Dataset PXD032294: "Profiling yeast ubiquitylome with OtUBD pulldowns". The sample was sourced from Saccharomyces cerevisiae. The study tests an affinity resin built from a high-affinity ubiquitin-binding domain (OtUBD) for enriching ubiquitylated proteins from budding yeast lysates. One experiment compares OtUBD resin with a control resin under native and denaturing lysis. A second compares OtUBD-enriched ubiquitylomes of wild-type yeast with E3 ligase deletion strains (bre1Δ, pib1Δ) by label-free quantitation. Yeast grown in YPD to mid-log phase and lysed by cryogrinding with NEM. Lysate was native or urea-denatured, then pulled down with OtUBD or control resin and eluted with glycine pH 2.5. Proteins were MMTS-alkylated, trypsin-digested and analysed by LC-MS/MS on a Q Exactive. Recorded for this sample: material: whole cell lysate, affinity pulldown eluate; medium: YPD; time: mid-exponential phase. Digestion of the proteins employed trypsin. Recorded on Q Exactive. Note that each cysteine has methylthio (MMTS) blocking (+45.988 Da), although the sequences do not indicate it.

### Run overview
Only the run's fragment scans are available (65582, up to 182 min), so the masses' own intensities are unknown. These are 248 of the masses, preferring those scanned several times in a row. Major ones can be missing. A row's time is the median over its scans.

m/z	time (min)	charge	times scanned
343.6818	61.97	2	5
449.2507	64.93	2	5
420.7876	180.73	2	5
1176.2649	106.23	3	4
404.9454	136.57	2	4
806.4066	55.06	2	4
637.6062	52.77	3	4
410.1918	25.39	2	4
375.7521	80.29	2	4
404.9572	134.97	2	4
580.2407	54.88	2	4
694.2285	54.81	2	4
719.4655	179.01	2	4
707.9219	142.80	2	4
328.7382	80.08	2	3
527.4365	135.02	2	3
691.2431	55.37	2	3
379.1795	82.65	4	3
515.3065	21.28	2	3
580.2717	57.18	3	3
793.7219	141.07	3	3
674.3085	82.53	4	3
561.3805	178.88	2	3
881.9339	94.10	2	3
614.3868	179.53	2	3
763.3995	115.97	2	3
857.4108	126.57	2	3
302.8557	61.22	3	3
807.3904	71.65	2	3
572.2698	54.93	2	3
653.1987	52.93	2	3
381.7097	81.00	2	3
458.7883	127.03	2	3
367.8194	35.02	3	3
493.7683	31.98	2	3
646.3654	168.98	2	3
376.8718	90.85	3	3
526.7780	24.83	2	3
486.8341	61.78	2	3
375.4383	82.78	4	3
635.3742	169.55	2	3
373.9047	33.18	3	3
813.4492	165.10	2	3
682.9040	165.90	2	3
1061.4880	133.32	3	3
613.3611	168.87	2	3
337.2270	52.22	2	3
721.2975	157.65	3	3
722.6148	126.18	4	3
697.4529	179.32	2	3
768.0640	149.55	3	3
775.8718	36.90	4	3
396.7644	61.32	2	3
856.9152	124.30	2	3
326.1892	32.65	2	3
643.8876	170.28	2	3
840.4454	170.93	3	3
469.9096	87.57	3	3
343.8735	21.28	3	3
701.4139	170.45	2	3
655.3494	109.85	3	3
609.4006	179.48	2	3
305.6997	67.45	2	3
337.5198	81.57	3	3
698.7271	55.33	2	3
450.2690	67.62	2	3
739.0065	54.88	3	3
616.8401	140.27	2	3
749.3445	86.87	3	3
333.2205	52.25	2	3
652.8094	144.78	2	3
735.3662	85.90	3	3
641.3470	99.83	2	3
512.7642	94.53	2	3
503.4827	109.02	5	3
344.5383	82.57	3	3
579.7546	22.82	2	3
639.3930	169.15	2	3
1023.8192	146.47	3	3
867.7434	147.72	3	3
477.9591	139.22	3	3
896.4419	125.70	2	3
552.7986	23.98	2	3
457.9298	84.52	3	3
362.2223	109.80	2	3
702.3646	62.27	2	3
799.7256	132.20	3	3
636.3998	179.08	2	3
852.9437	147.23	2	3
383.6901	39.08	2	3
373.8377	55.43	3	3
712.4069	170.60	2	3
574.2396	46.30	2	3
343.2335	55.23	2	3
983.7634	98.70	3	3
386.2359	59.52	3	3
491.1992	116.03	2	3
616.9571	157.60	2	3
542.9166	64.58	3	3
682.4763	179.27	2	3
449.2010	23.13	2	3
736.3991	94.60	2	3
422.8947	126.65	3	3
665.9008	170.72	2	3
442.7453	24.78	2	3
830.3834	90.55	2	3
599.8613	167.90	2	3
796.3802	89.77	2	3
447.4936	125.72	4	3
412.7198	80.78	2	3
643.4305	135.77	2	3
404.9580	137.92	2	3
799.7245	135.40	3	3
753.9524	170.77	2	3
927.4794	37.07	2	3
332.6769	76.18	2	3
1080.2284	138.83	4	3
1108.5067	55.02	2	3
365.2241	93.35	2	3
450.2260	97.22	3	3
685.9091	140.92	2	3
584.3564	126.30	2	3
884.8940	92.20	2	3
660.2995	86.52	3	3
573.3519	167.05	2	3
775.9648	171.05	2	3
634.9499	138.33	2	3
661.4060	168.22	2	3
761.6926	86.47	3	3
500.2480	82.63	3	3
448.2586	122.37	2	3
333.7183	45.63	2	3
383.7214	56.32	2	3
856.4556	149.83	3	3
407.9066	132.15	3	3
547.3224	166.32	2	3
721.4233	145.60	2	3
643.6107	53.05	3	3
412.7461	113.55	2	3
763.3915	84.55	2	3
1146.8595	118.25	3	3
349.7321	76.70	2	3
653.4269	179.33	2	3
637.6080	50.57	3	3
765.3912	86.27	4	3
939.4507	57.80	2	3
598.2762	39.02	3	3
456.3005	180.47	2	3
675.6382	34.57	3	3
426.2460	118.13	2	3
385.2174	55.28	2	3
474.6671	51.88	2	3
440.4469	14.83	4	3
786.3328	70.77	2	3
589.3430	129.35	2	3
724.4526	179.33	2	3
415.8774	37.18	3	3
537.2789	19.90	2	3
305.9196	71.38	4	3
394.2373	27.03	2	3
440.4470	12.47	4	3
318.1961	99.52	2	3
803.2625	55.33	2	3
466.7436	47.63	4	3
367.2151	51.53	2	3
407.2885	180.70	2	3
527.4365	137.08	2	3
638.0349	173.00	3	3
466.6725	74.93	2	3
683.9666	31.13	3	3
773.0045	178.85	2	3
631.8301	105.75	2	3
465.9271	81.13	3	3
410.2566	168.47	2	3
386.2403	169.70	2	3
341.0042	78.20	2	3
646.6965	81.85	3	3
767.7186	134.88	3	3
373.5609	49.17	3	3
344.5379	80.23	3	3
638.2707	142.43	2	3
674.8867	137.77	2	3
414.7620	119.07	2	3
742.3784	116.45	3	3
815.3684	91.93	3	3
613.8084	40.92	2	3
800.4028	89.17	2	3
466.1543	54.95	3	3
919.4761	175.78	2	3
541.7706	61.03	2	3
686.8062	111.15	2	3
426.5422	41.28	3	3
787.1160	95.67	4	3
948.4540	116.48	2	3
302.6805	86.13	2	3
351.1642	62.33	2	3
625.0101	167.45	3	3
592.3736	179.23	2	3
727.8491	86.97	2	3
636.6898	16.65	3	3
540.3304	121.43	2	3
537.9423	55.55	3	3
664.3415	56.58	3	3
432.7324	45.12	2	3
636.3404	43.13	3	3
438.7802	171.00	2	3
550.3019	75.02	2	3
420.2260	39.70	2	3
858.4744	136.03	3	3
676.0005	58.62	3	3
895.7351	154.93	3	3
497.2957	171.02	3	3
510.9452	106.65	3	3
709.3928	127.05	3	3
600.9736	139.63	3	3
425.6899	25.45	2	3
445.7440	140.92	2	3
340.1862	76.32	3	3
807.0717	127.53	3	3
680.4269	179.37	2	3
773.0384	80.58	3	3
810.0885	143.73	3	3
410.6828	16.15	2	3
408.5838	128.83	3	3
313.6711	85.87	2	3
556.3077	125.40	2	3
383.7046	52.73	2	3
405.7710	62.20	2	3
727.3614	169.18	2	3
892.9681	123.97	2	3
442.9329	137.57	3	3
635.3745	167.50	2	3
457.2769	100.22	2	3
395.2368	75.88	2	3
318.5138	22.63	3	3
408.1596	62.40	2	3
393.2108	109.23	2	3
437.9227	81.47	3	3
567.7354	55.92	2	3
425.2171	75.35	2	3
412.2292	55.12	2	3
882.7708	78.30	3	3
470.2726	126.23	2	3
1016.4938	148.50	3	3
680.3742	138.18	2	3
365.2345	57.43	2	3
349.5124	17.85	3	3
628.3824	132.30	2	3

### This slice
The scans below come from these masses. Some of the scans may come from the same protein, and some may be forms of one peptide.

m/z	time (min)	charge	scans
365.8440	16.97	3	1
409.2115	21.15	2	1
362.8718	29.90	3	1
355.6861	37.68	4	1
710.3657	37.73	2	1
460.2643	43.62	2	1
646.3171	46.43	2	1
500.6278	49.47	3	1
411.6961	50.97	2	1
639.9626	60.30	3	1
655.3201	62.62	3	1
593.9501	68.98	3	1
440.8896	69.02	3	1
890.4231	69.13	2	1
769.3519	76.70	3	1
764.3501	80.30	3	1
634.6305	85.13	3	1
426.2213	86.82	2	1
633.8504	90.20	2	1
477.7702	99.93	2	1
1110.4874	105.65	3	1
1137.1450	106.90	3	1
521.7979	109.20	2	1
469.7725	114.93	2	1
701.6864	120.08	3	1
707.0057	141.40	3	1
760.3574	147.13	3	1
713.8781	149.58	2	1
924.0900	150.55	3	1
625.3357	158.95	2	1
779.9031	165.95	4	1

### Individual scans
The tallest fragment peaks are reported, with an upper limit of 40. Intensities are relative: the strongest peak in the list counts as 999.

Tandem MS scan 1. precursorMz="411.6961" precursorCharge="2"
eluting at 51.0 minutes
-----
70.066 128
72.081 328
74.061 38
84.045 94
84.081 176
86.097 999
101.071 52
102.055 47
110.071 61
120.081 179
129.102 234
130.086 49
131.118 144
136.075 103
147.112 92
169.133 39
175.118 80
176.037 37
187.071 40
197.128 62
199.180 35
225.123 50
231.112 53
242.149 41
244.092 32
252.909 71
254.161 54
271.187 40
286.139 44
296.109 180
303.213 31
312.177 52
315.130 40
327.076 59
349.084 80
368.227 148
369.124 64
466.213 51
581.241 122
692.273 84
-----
Call: LQDAVCK
Est. probability: 0.98
What each peak is: 72.081 [imm(V)] | 84.045 [imm(Q-NH3)] | 84.081 [imm(K-NH3)] | 86.097 [imm(L/I)] | 101.071 [imm(Q)] | 129.102 [y1-H2O] | 130.086 [y1-NH3] | 147.112 [y1] | 187.071 [int. DA] | 225.123 [b2-NH3] | 242.149 [b2] | 244.092 [int. QD] | 286.139 [int. DAV] | 296.109 [y2] | 315.130 [int. QDA] | 466.213 [y4] | 581.241 [y5] | 692.273 [y6-NH3]

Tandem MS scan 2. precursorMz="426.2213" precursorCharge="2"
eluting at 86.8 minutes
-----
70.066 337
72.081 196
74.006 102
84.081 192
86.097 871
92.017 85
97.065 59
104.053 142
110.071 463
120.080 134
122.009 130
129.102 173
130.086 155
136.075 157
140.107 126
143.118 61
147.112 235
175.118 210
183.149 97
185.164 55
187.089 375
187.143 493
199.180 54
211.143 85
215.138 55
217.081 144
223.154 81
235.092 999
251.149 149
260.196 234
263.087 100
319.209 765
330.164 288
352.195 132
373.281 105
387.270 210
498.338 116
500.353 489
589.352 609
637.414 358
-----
Call: CLSEIIK
Est. probability: 0.95
What each peak is: 84.081 [imm(K-NH3)] | 86.097 [imm(L/I)] | 122.009 [a1] | 129.102 [y1-H2O] | 130.086 [y1-NH3] | 147.112 [y1] | 235.092 [a2] | 260.196 [y2] | 263.087 [b2] | 330.164 [int. LSE] | 373.281 [y3] | 589.352 [y5]

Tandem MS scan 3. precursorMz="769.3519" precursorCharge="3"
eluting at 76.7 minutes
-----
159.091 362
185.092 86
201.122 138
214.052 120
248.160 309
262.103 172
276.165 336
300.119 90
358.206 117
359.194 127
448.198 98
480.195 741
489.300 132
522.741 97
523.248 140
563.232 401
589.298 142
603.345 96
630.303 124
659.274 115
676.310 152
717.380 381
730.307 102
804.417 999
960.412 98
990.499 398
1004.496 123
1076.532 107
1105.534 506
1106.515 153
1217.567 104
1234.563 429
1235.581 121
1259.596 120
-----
Call: TM(ox)DKHTNDIEDWSNNIQTK
Est. probability: 0.99
What each peak is: 159.091 [imm(W)] | 185.092 [b2-CH4SO] | 248.160 [y2] | 300.119 [b3-CH4SO] | 358.206 [y3-H2O] | 359.194 [y6 2+] | 480.195 [b8 2+] | 489.300 [y4] | 603.345 [y5] | 717.380 [y6] | 730.307 [b6] | 804.417 [y7] | 990.499 [y8] | 1105.534 [y9] | 1234.563 [y10]

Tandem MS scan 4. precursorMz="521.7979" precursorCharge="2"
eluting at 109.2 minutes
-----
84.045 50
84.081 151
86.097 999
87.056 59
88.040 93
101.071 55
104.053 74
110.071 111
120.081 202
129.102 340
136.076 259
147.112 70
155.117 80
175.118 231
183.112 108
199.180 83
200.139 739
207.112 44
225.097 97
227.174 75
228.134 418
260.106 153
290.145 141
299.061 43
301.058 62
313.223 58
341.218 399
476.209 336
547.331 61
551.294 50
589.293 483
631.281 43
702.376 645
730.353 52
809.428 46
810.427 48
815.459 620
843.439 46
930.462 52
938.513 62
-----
Call: NLLLLGEDR
Est. probability: 0.99
What each peak is: 84.045 [imm(E-H2O)] | 86.097 [imm(L/I)] | 87.056 [a1] | 88.040 [imm(D)] | 175.118 [y1] | 199.180 [int. LL-CO] | 200.139 [a2] | 227.174 [int. LL] | 228.134 [b2] | 290.145 [y2] | 313.223 [a3] | 341.218 [b3] | 476.209 [y4] | 589.293 [y5] | 702.376 [y6] | 815.459 [y7]

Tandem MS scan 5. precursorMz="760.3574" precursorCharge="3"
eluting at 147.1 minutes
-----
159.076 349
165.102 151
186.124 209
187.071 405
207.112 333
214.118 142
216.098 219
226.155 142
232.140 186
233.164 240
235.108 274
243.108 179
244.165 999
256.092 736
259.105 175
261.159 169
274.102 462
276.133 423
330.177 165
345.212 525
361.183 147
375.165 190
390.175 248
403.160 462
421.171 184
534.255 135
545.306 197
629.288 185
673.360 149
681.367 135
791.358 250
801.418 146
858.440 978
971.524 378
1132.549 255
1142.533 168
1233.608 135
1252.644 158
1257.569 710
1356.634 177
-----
Call: DASFLFQNVN(deam)GNCHNLITPK
Est. probability: 0.85
What each peak is: 159.076 [a2] | 186.124 [int. NV-CO] | 187.071 [b2] | 207.112 [int. SF-CO] | 214.118 [int. NV] | 226.155 [y2-H2O] | 233.164 [int. FL-CO] | 235.108 [int. SF] | 243.108 [int. QN] | 244.165 [y2] | 256.092 [b3-H2O] | 261.159 [int. FL] | 274.102 [b3] | 276.133 [int. FQ] | 345.212 [y3] | 390.175 [int. FQN] | 403.160 [b4-H2O] | 421.171 [b4] | 534.255 [b5] | 629.288 [y11 2+] | 1142.533 [y10] | 1257.569 [y11] | 1356.634 [y12]

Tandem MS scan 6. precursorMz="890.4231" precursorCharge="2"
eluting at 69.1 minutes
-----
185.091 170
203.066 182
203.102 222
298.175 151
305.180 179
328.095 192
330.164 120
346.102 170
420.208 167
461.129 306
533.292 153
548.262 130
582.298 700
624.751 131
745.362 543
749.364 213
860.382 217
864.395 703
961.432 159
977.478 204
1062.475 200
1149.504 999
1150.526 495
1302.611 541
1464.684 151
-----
Call: TTLDSLSTTDYPNSHK
Est. probability: 0.99
What each peak is: 185.091 [b2-H2O] | 203.066 [int. DS] | 203.102 [b2] | 298.175 [b3-H2O] | 330.164 [int. TLD] | 582.298 [y5] | 745.362 [y6] | 860.382 [y7] | 961.432 [y8] | 1062.475 [y9] | 1149.504 [y10] | 1464.684 [y13]

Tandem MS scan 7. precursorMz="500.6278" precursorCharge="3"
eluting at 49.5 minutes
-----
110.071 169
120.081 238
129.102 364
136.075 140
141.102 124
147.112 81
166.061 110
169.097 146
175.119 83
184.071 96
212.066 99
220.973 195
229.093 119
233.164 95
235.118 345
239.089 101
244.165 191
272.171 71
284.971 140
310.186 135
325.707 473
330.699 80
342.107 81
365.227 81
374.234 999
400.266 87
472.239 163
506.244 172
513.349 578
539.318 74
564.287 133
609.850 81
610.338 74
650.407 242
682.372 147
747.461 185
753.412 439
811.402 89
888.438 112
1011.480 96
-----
Call: APLKEVDPHLRPK
Est. probability: 0.99
What each peak is: 110.071 [imm(H)] | 129.102 [y1-H2O] | 141.102 [a2] | 147.112 [y1] | 169.097 [b2] | 235.118 [int. PH] | 244.165 [y2] | 325.707 [y5 2+] | 374.234 [y6 2+] | 400.266 [y3] | 472.239 [int. KEVD] | 513.349 [y4] | 539.318 [b5] | 609.850 [y10 2+] | 650.407 [y5] | 682.372 [int. PLKEVD] | 747.461 [y6] | 753.412 [b7]

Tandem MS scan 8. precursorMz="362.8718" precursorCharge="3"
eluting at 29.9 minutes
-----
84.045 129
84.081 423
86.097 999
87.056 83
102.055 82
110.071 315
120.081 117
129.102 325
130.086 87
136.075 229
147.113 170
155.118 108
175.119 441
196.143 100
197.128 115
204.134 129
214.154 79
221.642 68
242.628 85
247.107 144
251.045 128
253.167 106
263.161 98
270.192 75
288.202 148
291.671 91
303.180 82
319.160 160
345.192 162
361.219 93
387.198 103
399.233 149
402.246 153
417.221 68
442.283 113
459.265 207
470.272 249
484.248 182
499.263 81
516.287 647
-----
Call: IREATGGNLR
Est. probability: 0.99
What each peak is: 84.045 [imm(E-H2O)] | 86.097 [imm(L/I)] | 87.056 [imm(N)] | 102.055 [imm(E)] | 175.119 [y1] | 253.167 [b2-NH3] | 270.192 [b2] | 288.202 [y2] | 399.233 [b3] | 402.246 [y3] | 459.265 [y4] | 470.272 [b4] | 499.263 [y5-NH3] | 516.287 [y5]

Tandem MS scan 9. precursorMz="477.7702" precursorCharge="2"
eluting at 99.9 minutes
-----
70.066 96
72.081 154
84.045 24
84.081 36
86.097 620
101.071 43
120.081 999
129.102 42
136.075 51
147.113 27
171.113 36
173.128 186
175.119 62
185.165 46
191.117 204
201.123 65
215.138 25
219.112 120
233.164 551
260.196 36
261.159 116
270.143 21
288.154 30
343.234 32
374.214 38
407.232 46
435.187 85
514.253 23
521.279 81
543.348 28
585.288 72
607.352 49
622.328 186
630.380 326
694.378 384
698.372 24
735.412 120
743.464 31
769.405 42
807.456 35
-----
Call: FLSSLM(ox)LK
Est. probability: 0.99
What each peak is: 84.081 [imm(K-NH3)] | 86.097 [imm(L/I)] | 120.081 [imm(F)] | 129.102 [y1-H2O] | 147.113 [y1] | 173.128 [int. LS-CO] | 201.123 [int. LS] | 233.164 [a2] | 260.196 [y2] | 261.159 [b2] | 270.143 [int. LSS-H2O] | 288.154 [int. LSS] | 343.234 [y3-CH4SO] | 407.232 [y3] | 435.187 [int. SSLM(ox)] | 543.348 [y5-CH4SO] | 607.352 [y5] | 630.380 [y6-CH4SO] | 694.378 [y6] | 743.464 [y7-CH4SO] | 807.456 [y7]

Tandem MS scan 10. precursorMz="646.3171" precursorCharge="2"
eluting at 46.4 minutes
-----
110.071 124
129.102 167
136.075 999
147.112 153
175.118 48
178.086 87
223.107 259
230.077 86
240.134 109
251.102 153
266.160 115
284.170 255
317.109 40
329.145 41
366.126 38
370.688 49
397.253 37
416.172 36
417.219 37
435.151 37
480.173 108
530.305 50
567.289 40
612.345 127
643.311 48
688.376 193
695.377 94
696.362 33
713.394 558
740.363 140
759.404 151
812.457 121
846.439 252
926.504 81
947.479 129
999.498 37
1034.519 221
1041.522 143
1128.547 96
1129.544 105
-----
Call: YSDNVTNTLHK
Est. probability: 0.99
What each peak is: 110.071 [imm(H)] | 129.102 [y1-H2O] | 136.075 [imm(Y)] | 147.112 [y1] | 223.107 [a2] | 230.077 [int. DN] | 251.102 [b2] | 266.160 [y2-H2O] | 284.170 [y2] | 317.109 [int. SDN] | 329.145 [int. DNV] | 366.126 [b3] | 397.253 [y3] | 416.172 [int. SDNV] | 480.173 [b4] | 612.345 [y5] | 695.377 [y6-H2O] | 696.362 [y6-NH3] | 713.394 [y6] | 812.457 [y7] | 926.504 [y8] | 1041.522 [y9] | 1128.547 [y10] | 1129.544 [y10 M+1]

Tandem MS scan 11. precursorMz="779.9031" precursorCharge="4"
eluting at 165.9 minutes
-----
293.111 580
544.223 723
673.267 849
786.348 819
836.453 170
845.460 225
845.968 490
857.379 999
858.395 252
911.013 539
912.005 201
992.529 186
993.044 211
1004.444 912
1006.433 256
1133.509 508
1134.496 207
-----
Call: VKDQPLIRPINSSASTLYEFALECFTK
Est. probability: 0.90
What each peak is: 293.111 [int. YE] | 544.223 [y4] | 673.267 [y5] | 786.348 [y6] | 845.460 [b16-H2O 2+] | 845.968 [b16-NH3 2+] | 857.379 [y7] | 911.013 [b17 2+] | 992.529 [b18 2+] | 1004.444 [y8] | 1133.509 [y9]

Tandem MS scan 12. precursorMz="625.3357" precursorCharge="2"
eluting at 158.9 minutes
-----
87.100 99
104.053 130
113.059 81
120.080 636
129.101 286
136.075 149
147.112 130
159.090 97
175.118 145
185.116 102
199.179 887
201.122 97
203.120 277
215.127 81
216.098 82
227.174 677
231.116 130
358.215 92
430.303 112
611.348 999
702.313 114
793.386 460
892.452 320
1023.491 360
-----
Call: LLMVVCDGLIK
Est. probability: 0.90
What each peak is: 104.053 [imm(M)] | 129.101 [y1-H2O] | 147.112 [y1] | 199.179 [a2] | 203.120 [int. MV-CO] | 227.174 [b2] | 231.116 [int. MV] | 358.215 [b3] | 430.303 [y4] | 793.386 [y7] | 892.452 [y8] | 1023.491 [y9]

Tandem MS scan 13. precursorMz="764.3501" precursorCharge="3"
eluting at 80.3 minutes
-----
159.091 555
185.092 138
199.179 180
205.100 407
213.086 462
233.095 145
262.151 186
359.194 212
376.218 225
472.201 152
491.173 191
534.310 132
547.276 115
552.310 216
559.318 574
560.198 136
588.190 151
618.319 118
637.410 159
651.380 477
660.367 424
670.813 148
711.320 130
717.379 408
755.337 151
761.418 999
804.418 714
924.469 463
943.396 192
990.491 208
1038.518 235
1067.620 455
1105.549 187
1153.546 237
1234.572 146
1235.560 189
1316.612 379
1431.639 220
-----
Call: TMDKHTNDIEDWSNNIQTK selected as M+1
Est. probability: 0.90
What each peak is: 159.091 [imm(W)] | 205.100 [a2] | 233.095 [b2] | 359.194 [y6 2+] | 376.218 [y3] | 472.201 [b8 2+] | 717.379 [y6] | 804.418 [y7] | 943.396 [b8] | 990.491 [y8] | 1105.549 [y9] | 1234.572 [y10]

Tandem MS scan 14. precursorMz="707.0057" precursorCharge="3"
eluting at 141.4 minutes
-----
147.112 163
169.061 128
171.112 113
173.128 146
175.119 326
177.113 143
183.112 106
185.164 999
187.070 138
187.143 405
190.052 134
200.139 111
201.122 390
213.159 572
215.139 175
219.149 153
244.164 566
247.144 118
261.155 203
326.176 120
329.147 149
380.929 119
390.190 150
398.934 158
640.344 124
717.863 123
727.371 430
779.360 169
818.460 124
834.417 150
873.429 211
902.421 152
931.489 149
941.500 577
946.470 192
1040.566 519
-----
Call: EGFENMEEIVTLSHLENK
Est. probability: 0.90
What each peak is: 147.112 [y1] | 169.061 [b2-H2O] | 187.070 [b2] | 261.155 [y2] | 390.190 [y3] | 640.344 [y5] | 727.371 [y6] | 941.500 [y8] | 1040.566 [y9]

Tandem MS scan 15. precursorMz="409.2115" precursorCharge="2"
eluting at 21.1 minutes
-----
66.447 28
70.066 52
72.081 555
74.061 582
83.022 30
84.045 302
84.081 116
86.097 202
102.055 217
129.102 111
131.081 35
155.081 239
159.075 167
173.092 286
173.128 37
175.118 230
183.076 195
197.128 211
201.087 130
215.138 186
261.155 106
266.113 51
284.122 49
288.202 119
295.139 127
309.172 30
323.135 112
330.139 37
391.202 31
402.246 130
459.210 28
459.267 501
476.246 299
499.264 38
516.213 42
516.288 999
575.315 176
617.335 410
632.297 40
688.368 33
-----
Compared with scan 8, this peptide measures about 269.19 Da lighter. The peaks in common include that scan's y1, y2, y3, y4 and y5. Shifted by that mass: scan 8's b4 to 201.087 (b2 here).
Call: EATGGNLR
Est. probability: 0.99
What each peak is: 74.061 [imm(T)] | 84.045 [imm(E-H2O)] | 86.097 [imm(L/I)] | 102.055 [a1] | 131.081 [int. TG-CO] | 159.075 [int. TG] | 173.092 [a2] | 175.118 [y1] | 183.076 [b2-H2O] | 201.087 [b2] | 284.122 [b3-H2O] | 288.202 [y2] | 309.172 [y6 2+] | 330.139 [int. TGGN] | 402.246 [y3] | 459.267 [y4] | 499.264 [y5-NH3] | 516.288 [y5] | 617.335 [y6] | 688.368 [y7]

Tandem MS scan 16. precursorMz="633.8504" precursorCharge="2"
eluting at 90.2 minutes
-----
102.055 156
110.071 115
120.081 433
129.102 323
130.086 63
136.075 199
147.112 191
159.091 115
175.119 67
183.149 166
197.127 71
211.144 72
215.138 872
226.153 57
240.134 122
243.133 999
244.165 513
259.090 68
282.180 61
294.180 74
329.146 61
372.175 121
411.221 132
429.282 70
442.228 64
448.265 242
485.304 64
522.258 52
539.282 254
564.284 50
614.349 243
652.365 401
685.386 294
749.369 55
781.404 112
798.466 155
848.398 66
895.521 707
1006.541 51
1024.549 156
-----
Call: LEEPLAEQIPK
Est. probability: 0.99
What each peak is: 102.055 [imm(E)] | 129.102 [y1-H2O] | 130.086 [y1-NH3] | 147.112 [y1] | 183.149 [int. PL-CO] | 211.144 [int. PL] | 215.138 [a2] | 226.153 [y2-H2O] | 243.133 [b2] | 244.165 [y2] | 259.090 [int. EE] | 282.180 [int. PLA] | 329.146 [int. AEQ] | 372.175 [b3] | 411.221 [int. EPLA] | 442.228 [int. LAEQ] | 448.265 [y8 2+] | 485.304 [y4] | 539.282 [int. PLAEQ] | 614.349 [y5] | 652.365 [int. PLAEQI] | 685.386 [y6] | 798.466 [y7] | 895.521 [y8]

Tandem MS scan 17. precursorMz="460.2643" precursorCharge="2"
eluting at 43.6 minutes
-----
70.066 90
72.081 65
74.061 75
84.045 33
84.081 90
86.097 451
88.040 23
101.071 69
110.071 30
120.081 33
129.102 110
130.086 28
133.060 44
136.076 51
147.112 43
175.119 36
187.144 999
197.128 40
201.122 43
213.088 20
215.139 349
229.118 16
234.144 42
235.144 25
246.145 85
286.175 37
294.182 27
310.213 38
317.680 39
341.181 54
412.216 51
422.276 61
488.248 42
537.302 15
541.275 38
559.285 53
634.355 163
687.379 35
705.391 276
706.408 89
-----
Call: TIAPDKFK
Est. probability: 0.99
What each peak is: 70.066 [imm(P)] | 74.061 [a1] | 84.081 [imm(K-NH3)] | 86.097 [imm(L/I)] | 88.040 [imm(D)] | 120.081 [imm(F)] | 129.102 [y1-H2O] | 130.086 [y1-NH3] | 147.112 [y1] | 187.144 [a2] | 197.128 [b2-H2O] | 213.088 [int. PD] | 215.139 [b2] | 286.175 [b3] | 294.182 [y2] | 317.680 [y5 2+] | 341.181 [int. PDK] | 412.216 [int. APDK] | 422.276 [y3] | 488.248 [int. PDKF] | 537.302 [y4] | 634.355 [y5] | 687.379 [y6-H2O] | 705.391 [y6]

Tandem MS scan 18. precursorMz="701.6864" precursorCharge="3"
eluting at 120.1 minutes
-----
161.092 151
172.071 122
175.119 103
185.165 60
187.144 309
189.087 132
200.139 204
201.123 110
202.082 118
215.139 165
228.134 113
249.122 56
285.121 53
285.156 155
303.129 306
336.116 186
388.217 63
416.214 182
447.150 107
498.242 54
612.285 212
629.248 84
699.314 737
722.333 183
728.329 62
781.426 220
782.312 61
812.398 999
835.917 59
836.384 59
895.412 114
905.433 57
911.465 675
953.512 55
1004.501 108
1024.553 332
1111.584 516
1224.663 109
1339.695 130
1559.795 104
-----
Call: TSNLQGYDLSLVLSNGHER
Est. probability: 0.99
What each peak is: 161.092 [a2] | 172.071 [int. NG] | 175.119 [y1] | 189.087 [b2] | 200.139 [int. NL-CO] | 201.123 [int. LS] | 202.082 [int. SN] | 228.134 [int. NL] | 285.121 [b3-H2O] | 303.129 [b3] | 336.116 [int. GYD] | 388.217 [a4] | 416.214 [b4] | 498.242 [y4] | 612.285 [y5] | 699.314 [y6] | 812.398 [y7] | 835.917 [y15-NH3 2+] | 911.465 [y8] | 1024.553 [y9] | 1111.584 [y10] | 1224.663 [y11] | 1339.695 [y12]

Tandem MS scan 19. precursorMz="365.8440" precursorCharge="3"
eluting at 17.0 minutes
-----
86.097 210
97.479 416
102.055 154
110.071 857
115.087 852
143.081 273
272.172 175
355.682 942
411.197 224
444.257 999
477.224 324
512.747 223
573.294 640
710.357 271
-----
Call: AANEHETAPR
Est. probability: 0.99
What each peak is: 102.055 [imm(E)] | 110.071 [imm(H)] | 115.087 [a2] | 143.081 [b2] | 272.172 [y2] | 355.682 [y6 2+] | 411.197 [y7-H2O 2+] | 444.257 [y4] | 477.224 [y8 2+] | 512.747 [y9 2+] | 573.294 [y5] | 710.357 [y6]

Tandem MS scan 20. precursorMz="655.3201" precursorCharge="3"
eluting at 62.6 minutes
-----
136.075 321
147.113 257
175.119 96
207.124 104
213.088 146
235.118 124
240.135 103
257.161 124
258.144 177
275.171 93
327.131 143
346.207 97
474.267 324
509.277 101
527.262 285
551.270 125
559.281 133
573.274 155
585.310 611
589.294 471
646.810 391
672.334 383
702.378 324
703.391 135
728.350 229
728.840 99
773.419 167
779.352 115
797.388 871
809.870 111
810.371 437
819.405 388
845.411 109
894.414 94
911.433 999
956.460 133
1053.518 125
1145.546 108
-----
Call: SRLNNPDNPHFYYAQK
Est. probability: 0.99
What each peak is: 136.075 [imm(Y)] | 147.113 [y1] | 207.124 [int. PH-CO] | 213.088 [int. PD] | 235.118 [int. PH] | 257.161 [y2-H2O] | 258.144 [y2-NH3] | 275.171 [y2] | 327.131 [int. YY] | 346.207 [y3] | 509.277 [y4] | 527.262 [y8 2+] | 573.274 [b10 2+] | 585.310 [b5] | 646.810 [b11 2+] | 672.334 [y5] | 728.350 [b12 2+] | 779.352 [int. PHFYYA] | 797.388 [b7] | 809.870 [b13 2+] | 819.405 [y6] | 894.414 [b8-NH3] | 911.433 [b8] | 956.460 [y7] | 1053.518 [y8] | 1145.546 [b10]

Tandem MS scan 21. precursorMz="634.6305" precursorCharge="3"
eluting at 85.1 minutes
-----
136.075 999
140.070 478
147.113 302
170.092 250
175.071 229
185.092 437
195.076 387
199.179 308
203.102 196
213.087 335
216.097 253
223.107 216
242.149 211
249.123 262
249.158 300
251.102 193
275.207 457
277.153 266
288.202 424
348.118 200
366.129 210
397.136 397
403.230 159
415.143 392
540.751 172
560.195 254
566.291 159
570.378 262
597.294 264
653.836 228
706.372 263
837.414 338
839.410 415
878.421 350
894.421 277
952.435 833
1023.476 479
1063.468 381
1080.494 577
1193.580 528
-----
Call: ETDSYLLQDMNTTDKK
Est. probability: 0.99
What each peak is: 136.075 [imm(Y)] | 147.113 [y1] | 203.102 [a2] | 213.087 [b2-H2O] | 216.097 [int. NT] | 223.107 [int. SY-CO] | 242.149 [int. LQ] | 249.158 [int. YL-CO] | 251.102 [int. SY] | 275.207 [y2] | 277.153 [int. YL] | 348.118 [int. DSY-H2O] | 366.129 [int. DSY] | 415.143 [b4-H2O] | 540.751 [y9 2+] | 597.294 [y10 2+] | 653.836 [y11 2+] | 706.372 [y6] | 837.414 [y7] | 952.435 [y8] | 1063.468 [y9-NH3] | 1080.494 [y9] | 1193.580 [y10]

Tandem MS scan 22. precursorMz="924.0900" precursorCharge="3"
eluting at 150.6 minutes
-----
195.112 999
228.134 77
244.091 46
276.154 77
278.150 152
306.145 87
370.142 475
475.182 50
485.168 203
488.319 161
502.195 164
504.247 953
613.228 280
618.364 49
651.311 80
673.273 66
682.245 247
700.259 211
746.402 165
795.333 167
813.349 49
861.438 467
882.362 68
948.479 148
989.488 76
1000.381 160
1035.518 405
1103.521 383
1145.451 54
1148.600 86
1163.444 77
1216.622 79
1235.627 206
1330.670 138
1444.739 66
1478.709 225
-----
Call: TGLNGDDPDDYYLNLNQDEESLLR selected as M+1
Est. probability: 0.90
What each peak is: 488.319 [y4] | 673.273 [b7] | 746.402 [y6] | 861.438 [y7] | 989.488 [y8] | 1000.381 [b10] | 1103.521 [y9] | 1145.451 [b11-H2O] | 1163.444 [b11] | 1216.622 [y10] | 1330.670 [y11]

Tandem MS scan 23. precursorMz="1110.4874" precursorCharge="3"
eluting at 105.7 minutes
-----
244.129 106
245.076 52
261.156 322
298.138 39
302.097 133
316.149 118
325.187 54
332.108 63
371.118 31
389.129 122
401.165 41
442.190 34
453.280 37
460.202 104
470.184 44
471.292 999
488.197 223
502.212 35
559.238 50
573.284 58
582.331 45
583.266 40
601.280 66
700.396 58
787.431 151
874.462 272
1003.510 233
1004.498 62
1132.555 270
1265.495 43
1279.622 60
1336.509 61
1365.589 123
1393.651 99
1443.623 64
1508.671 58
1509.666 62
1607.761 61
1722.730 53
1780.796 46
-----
Call: ISDEGVAEDEFDKDGDVDNFEESSTQPINK
Est. probability: 0.90
What each peak is: 244.129 [y2-NH3] | 245.076 [int. DE] | 261.156 [y2] | 298.138 [b3-H2O] | 302.097 [int. DEG] | 316.149 [b3] | 325.187 [int. PIN] | 332.108 [int. SDE] | 389.129 [int. SDEG] | 401.165 [int. DEGV] | 453.280 [y4-H2O] | 471.292 [y4] | 502.212 [b5] | 573.284 [a6] | 582.331 [y5-NH3] | 583.266 [b6-H2O] | 601.280 [b6] | 700.396 [y6] | 787.431 [y7] | 874.462 [y8] | 1003.510 [y9] | 1132.555 [y10] | 1279.622 [y11] | 1393.651 [y12] | 1508.671 [y13] | 1509.666 [y13 M+1] | 1607.761 [y14] | 1722.730 [b16]

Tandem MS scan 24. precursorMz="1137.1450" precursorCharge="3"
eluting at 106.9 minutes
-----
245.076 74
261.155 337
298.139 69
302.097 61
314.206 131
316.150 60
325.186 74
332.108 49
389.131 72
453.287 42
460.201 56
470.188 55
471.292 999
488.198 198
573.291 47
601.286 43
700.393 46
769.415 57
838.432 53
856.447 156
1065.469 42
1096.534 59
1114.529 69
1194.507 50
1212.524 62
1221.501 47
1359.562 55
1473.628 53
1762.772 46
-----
Compared with scan 23, this peptide measures about 79.97 Da heavier. Shared peaks include scan 23's b3, b6, y2, y4 and y6. Shifted by that mass: that scan's y10 to 1212.524, y12 to 1473.628.
Call: ISDEGVAEDEFDKDGDVDNFEESS(ph)TQPINK
Est. probability: 0.65
Could also be: ISDEGVAEDEFDKDGDVDNFEES(ph)STQPINK (0.15)
What each peak is for the leading candidate: 245.076 [int. DE] | 261.155 [y2] | 298.139 [b3-H2O] | 302.097 [int. DEG] | 316.150 [b3] | 325.186 [int. PIN] | 332.108 [int. SDE] | 389.131 [int. SDEG] | 471.292 [y4] | 573.291 [a6] | 601.286 [b6] | 700.393 [y6] | 769.415 [y7-H3PO4] | 856.447 [y8-H3PO4] | 1065.469 [y9-H2O] | 1114.529 [y10-H3PO4] | 1194.507 [y10-H2O] | 1212.524 [y10] | 1359.562 [y11] | 1473.628 [y12]

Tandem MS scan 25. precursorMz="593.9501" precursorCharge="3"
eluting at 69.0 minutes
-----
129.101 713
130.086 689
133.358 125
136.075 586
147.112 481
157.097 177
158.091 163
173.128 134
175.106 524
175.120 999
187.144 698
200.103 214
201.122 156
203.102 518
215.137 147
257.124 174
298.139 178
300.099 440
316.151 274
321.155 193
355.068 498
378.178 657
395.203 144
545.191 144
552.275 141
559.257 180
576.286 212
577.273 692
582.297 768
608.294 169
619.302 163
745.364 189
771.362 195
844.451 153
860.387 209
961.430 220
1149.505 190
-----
Same neutral mass as scan 6, at another charge and at about the same time. The peaks in common include scan 6's b2, y5, y6, y7, y8 and y10.
Call: TTLDSLSTTDYPNSHK
Est. probability: 0.90
What each peak is: 129.101 [y1-H2O] | 130.086 [y1-NH3] | 136.075 [imm(Y)] | 147.112 [y1] | 175.106 [a2] | 203.102 [b2] | 298.139 [int. LDS-H2O] | 316.151 [int. LDS] | 582.297 [y5] | 745.364 [y6] | 860.387 [y7] | 961.430 [y8] | 1149.505 [y10]

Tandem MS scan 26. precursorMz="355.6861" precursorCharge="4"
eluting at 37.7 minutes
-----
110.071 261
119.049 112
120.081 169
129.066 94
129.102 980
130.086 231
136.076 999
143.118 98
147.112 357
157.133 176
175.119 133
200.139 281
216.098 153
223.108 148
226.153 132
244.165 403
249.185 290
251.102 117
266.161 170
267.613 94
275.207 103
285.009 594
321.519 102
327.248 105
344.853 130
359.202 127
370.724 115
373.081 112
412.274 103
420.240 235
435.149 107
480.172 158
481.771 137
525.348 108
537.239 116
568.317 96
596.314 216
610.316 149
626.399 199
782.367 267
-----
Against scan 10, this peptide measures about 128.10 Da heavier. Recurring here: that scan's b2, b4 and y1. Shifted by that mass: scan 10's y3 to 525.348 (y4 here).
Call: YSDNVTNTLHKK
Est. probability: 0.99
What each peak is: 110.071 [imm(H)] | 129.102 [y1-H2O] | 130.086 [y1-NH3] | 136.076 [imm(Y)] | 147.112 [y1] | 223.108 [a2] | 251.102 [b2] | 275.207 [y2] | 370.724 [y6 2+] | 480.172 [b4] | 525.348 [y4] | 626.399 [y5]

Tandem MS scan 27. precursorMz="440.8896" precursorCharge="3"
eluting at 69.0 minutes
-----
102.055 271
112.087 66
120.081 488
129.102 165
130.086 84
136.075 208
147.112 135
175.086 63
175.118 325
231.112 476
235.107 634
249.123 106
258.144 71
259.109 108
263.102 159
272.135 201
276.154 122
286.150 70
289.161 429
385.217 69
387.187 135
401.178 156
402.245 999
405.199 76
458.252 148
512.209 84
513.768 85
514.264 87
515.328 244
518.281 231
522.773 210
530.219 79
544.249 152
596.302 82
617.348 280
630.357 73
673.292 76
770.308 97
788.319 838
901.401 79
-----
Call: EFEREDILNR
Est. probability: 0.99
What each peak is: 102.055 [a1] | 112.087 [imm(R-NH3)] | 120.081 [imm(F)] | 175.118 [y1] | 249.123 [a2] | 259.109 [b2-H2O] | 272.135 [y2-NH3] | 286.150 [int. ER] | 289.161 [y2] | 385.217 [y3-NH3] | 401.178 [int. RED] | 402.245 [y3] | 458.252 [y7 2+] | 513.768 [y8-H2O 2+] | 514.264 [y8-NH3 2+] | 515.328 [y4] | 522.773 [y8 2+] | 530.219 [int. ERED] | 544.249 [b4-H2O] | 596.302 [y9 2+] | 630.357 [y5] | 673.292 [b5-H2O] | 788.319 [b6-H2O] | 901.401 [b7-H2O]

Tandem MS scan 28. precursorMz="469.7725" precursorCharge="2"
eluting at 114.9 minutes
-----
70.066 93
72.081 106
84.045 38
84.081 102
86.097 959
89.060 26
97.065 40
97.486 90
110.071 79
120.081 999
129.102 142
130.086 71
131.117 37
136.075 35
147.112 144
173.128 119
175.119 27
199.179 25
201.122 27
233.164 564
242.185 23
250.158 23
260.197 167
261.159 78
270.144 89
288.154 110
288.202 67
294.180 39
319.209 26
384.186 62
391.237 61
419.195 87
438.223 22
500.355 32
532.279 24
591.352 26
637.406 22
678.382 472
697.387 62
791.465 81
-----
Compared with scan 9, this peptide measures about 16.00 Da lighter. Recurring here: scan 9's b2, y1 and y2. Shifted by that mass: that scan's y3 to 391.237, y5 to 591.352, y6 to 678.382, y7 to 791.465.
Call: FLSSLMLK
Est. probability: 0.99
What each peak is: 84.081 [imm(K-NH3)] | 86.097 [imm(L/I)] | 120.081 [imm(F)] | 129.102 [y1-H2O] | 130.086 [y1-NH3] | 147.112 [y1] | 173.128 [int. LS-CO] | 201.122 [int. LS] | 233.164 [a2] | 242.185 [y2-H2O] | 260.197 [y2] | 261.159 [b2] | 270.144 [int. LSS-H2O] | 288.154 [int. LSS] | 391.237 [y3] | 419.195 [int. SSLM] | 591.352 [y5] | 678.382 [y6] | 791.465 [y7]

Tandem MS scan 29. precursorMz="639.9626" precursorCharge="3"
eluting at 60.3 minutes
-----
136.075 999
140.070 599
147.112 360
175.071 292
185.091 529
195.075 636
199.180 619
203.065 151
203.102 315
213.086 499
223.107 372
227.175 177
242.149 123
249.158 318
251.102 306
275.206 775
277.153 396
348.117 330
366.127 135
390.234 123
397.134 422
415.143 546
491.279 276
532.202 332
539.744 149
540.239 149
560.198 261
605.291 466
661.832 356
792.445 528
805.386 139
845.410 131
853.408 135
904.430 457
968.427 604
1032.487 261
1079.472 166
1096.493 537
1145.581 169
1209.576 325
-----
Compared with scan 21, the neutral mass is about 16.00 Da heavier. The peaks in common include that scan's y1 and y2. Moved by the same mass, divided by the ion's charge: that scan's y7 to 853.408, y8 to 968.427, y9 to 1096.493, y10 to 1209.576, y10 2+ to 605.291.
Call: ETDSYLLQDM(ox)NTTDKK
Est. probability: 0.99
What each peak is: 136.075 [imm(Y)] | 147.112 [y1] | 175.071 [int. DS-CO] | 199.180 [int. LL-CO] | 203.065 [int. DS] | 203.102 [a2] | 213.086 [b2-H2O] | 223.107 [int. SY-CO] | 227.175 [int. LL] | 242.149 [int. LQ] | 249.158 [int. YL-CO] | 251.102 [int. SY] | 275.206 [y2] | 277.153 [int. YL] | 348.117 [int. DSY-H2O] | 366.127 [int. DSY] | 390.234 [y3] | 415.143 [b4-H2O] | 491.279 [y4] | 539.744 [y9-H2O 2+] | 540.239 [y9-NH3 2+] | 605.291 [y10 2+] | 661.832 [y11 2+] | 853.408 [y7] | 904.430 [y8-CH4SO] | 968.427 [y8] | 1032.487 [y9-CH4SO] | 1079.472 [y9-NH3] | 1096.493 [y9] | 1145.581 [y10-CH4SO] | 1209.576 [y10]

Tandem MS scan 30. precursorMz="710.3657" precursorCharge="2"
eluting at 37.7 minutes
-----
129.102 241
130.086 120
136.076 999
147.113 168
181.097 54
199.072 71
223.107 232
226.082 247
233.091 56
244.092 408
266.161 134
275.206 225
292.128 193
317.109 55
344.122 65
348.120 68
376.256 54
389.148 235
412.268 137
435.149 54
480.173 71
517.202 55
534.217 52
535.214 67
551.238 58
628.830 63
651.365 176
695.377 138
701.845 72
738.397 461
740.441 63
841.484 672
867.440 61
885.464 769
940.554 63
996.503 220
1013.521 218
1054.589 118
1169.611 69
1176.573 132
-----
The same neutral mass as scan 26, at another charge and at about the same time. Shared peaks include that scan's b4, y1 and y2.
Call: YSDNVTNTLHKK
Est. probability: 0.99
What each peak is: 129.102 [y1-H2O] | 130.086 [y1-NH3] | 136.076 [imm(Y)] | 147.113 [y1] | 223.107 [a2] | 233.091 [b2-H2O] | 266.161 [int. HK] | 275.206 [y2] | 317.109 [int. SDN] | 348.120 [b3-H2O] | 412.268 [y3] | 480.173 [b4] | 628.830 [y11 2+] | 701.845 [parent-NH3 2+] | 740.441 [y6] | 841.484 [y7] | 940.554 [y8] | 1054.589 [y9] | 1169.611 [y10]

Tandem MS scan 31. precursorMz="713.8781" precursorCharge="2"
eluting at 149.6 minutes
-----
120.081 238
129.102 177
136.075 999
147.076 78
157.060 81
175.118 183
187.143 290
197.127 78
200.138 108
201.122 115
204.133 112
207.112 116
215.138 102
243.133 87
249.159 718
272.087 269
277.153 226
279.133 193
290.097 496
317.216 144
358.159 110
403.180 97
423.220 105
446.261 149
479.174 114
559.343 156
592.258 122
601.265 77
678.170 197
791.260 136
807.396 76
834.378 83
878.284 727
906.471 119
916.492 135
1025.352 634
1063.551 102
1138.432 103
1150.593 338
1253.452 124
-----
Call: IYSFDEIIEIGK
Est. probability: 0.99
What each peak is: 120.081 [imm(F)] | 129.102 [y1-H2O] | 136.075 [imm(Y)] | 204.133 [y2] | 249.159 [a2] | 277.153 [b2] | 317.216 [y3] | 358.159 [int. DEI] | 446.261 [y4] | 479.174 [int. SFDE] | 559.343 [y5] | 916.492 [y8] | 1063.551 [y9] | 1150.593 [y10]

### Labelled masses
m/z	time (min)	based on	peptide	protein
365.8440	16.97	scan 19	AANEHETAPR	FAA4 (or a close relative)
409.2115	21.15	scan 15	EATGGNLR	FAA4
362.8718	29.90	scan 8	IREATGGNLR	FAA4
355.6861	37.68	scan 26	YSDNVTNTLHKK	CHS3
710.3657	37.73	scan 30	YSDNVTNTLHKK	CHS3
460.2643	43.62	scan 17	TIAPDKFK	CHS3
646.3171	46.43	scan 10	YSDNVTNTLHK	CHS3
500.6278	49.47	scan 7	APLKEVDPHLRPK	CHS3
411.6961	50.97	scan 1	LQDAVCK	FAA4
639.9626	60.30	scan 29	ETDSYLLQDM(ox)NTTDKK	CHS3
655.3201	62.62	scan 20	SRLNNPDNPHFYYAQK	CHS3
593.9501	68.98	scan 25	TTLDSLSTTDYPNSHK	CHS3
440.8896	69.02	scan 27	EFEREDILNR	CHS3
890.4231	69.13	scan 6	TTLDSLSTTDYPNSHK	CHS3
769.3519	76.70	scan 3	TM(ox)DKHTNDIEDWSNNIQTK	CHS3
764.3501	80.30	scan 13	TMDKHTNDIEDWSNNIQTK selected as M+1	CHS3
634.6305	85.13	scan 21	ETDSYLLQDMNTTDKK	CHS3
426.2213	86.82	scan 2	CLSEIIK	CHS3
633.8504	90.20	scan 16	LEEPLAEQIPK	HIR2
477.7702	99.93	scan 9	FLSSLM(ox)LK	CHS3
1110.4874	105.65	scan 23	ISDEGVAEDEFDKDGDVDNFEESSTQPINK	CHS3
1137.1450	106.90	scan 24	ISDEGVAEDEFDKDGDVDNFEESS(ph)TQPINK (site uncertain)	CHS3
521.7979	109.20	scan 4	NLLLLGEDR	CHS3
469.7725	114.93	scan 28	FLSSLMLK	CHS3
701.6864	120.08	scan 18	TSNLQGYDLSLVLSNGHER	CHS3
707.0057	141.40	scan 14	EGFENMEEIVTLSHLENK	HIR2
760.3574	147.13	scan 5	DASFLFQNVN(deam)GNCHNLITPK	CHS3
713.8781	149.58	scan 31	IYSFDEIIEIGK	FAA4
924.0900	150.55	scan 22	TGLNGDDPDDYYLNLNQDEESLLR selected as M+1	CHS3
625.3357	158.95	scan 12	LLMVVCDGLIK	CHS3
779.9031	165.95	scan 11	VKDQPLIRPINSSASTLYEFALECFTK	FAA4

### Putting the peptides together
- Scans 1, 8, 11, 15, 19 and 31: 6 peptides of Long-chain-fatty-acid--CoA ligase 4 (FAA4, P47912). These scans cover residues 12-21, 26-52, 237-248, 415-424 and 627-633 of its 694 residues. 1 of the peptides could also come from a close relative.
- Scans 2, 3, 4, 5, 6, 7, 9, 10, 12, 13, 17, 18, 20, 21, 22, 23, 24, 25, 26, 27, 28, 29 and 30: 17 peptides of Chitin synthase 3 (CHS3, P29465). These scans cover residues 2-25, 47-62, 104-119, 124-153, 282-301, 408-426, 431-437, 493-524, 670-696, 935-963, 980-987 and 1147-1156 of its 1165 residues.
- Scans 14 and 16: 2 peptides of Protein HIR2 (HIR2, P32480). These scans cover residues 378-388 and 767-784 of its 875 residues.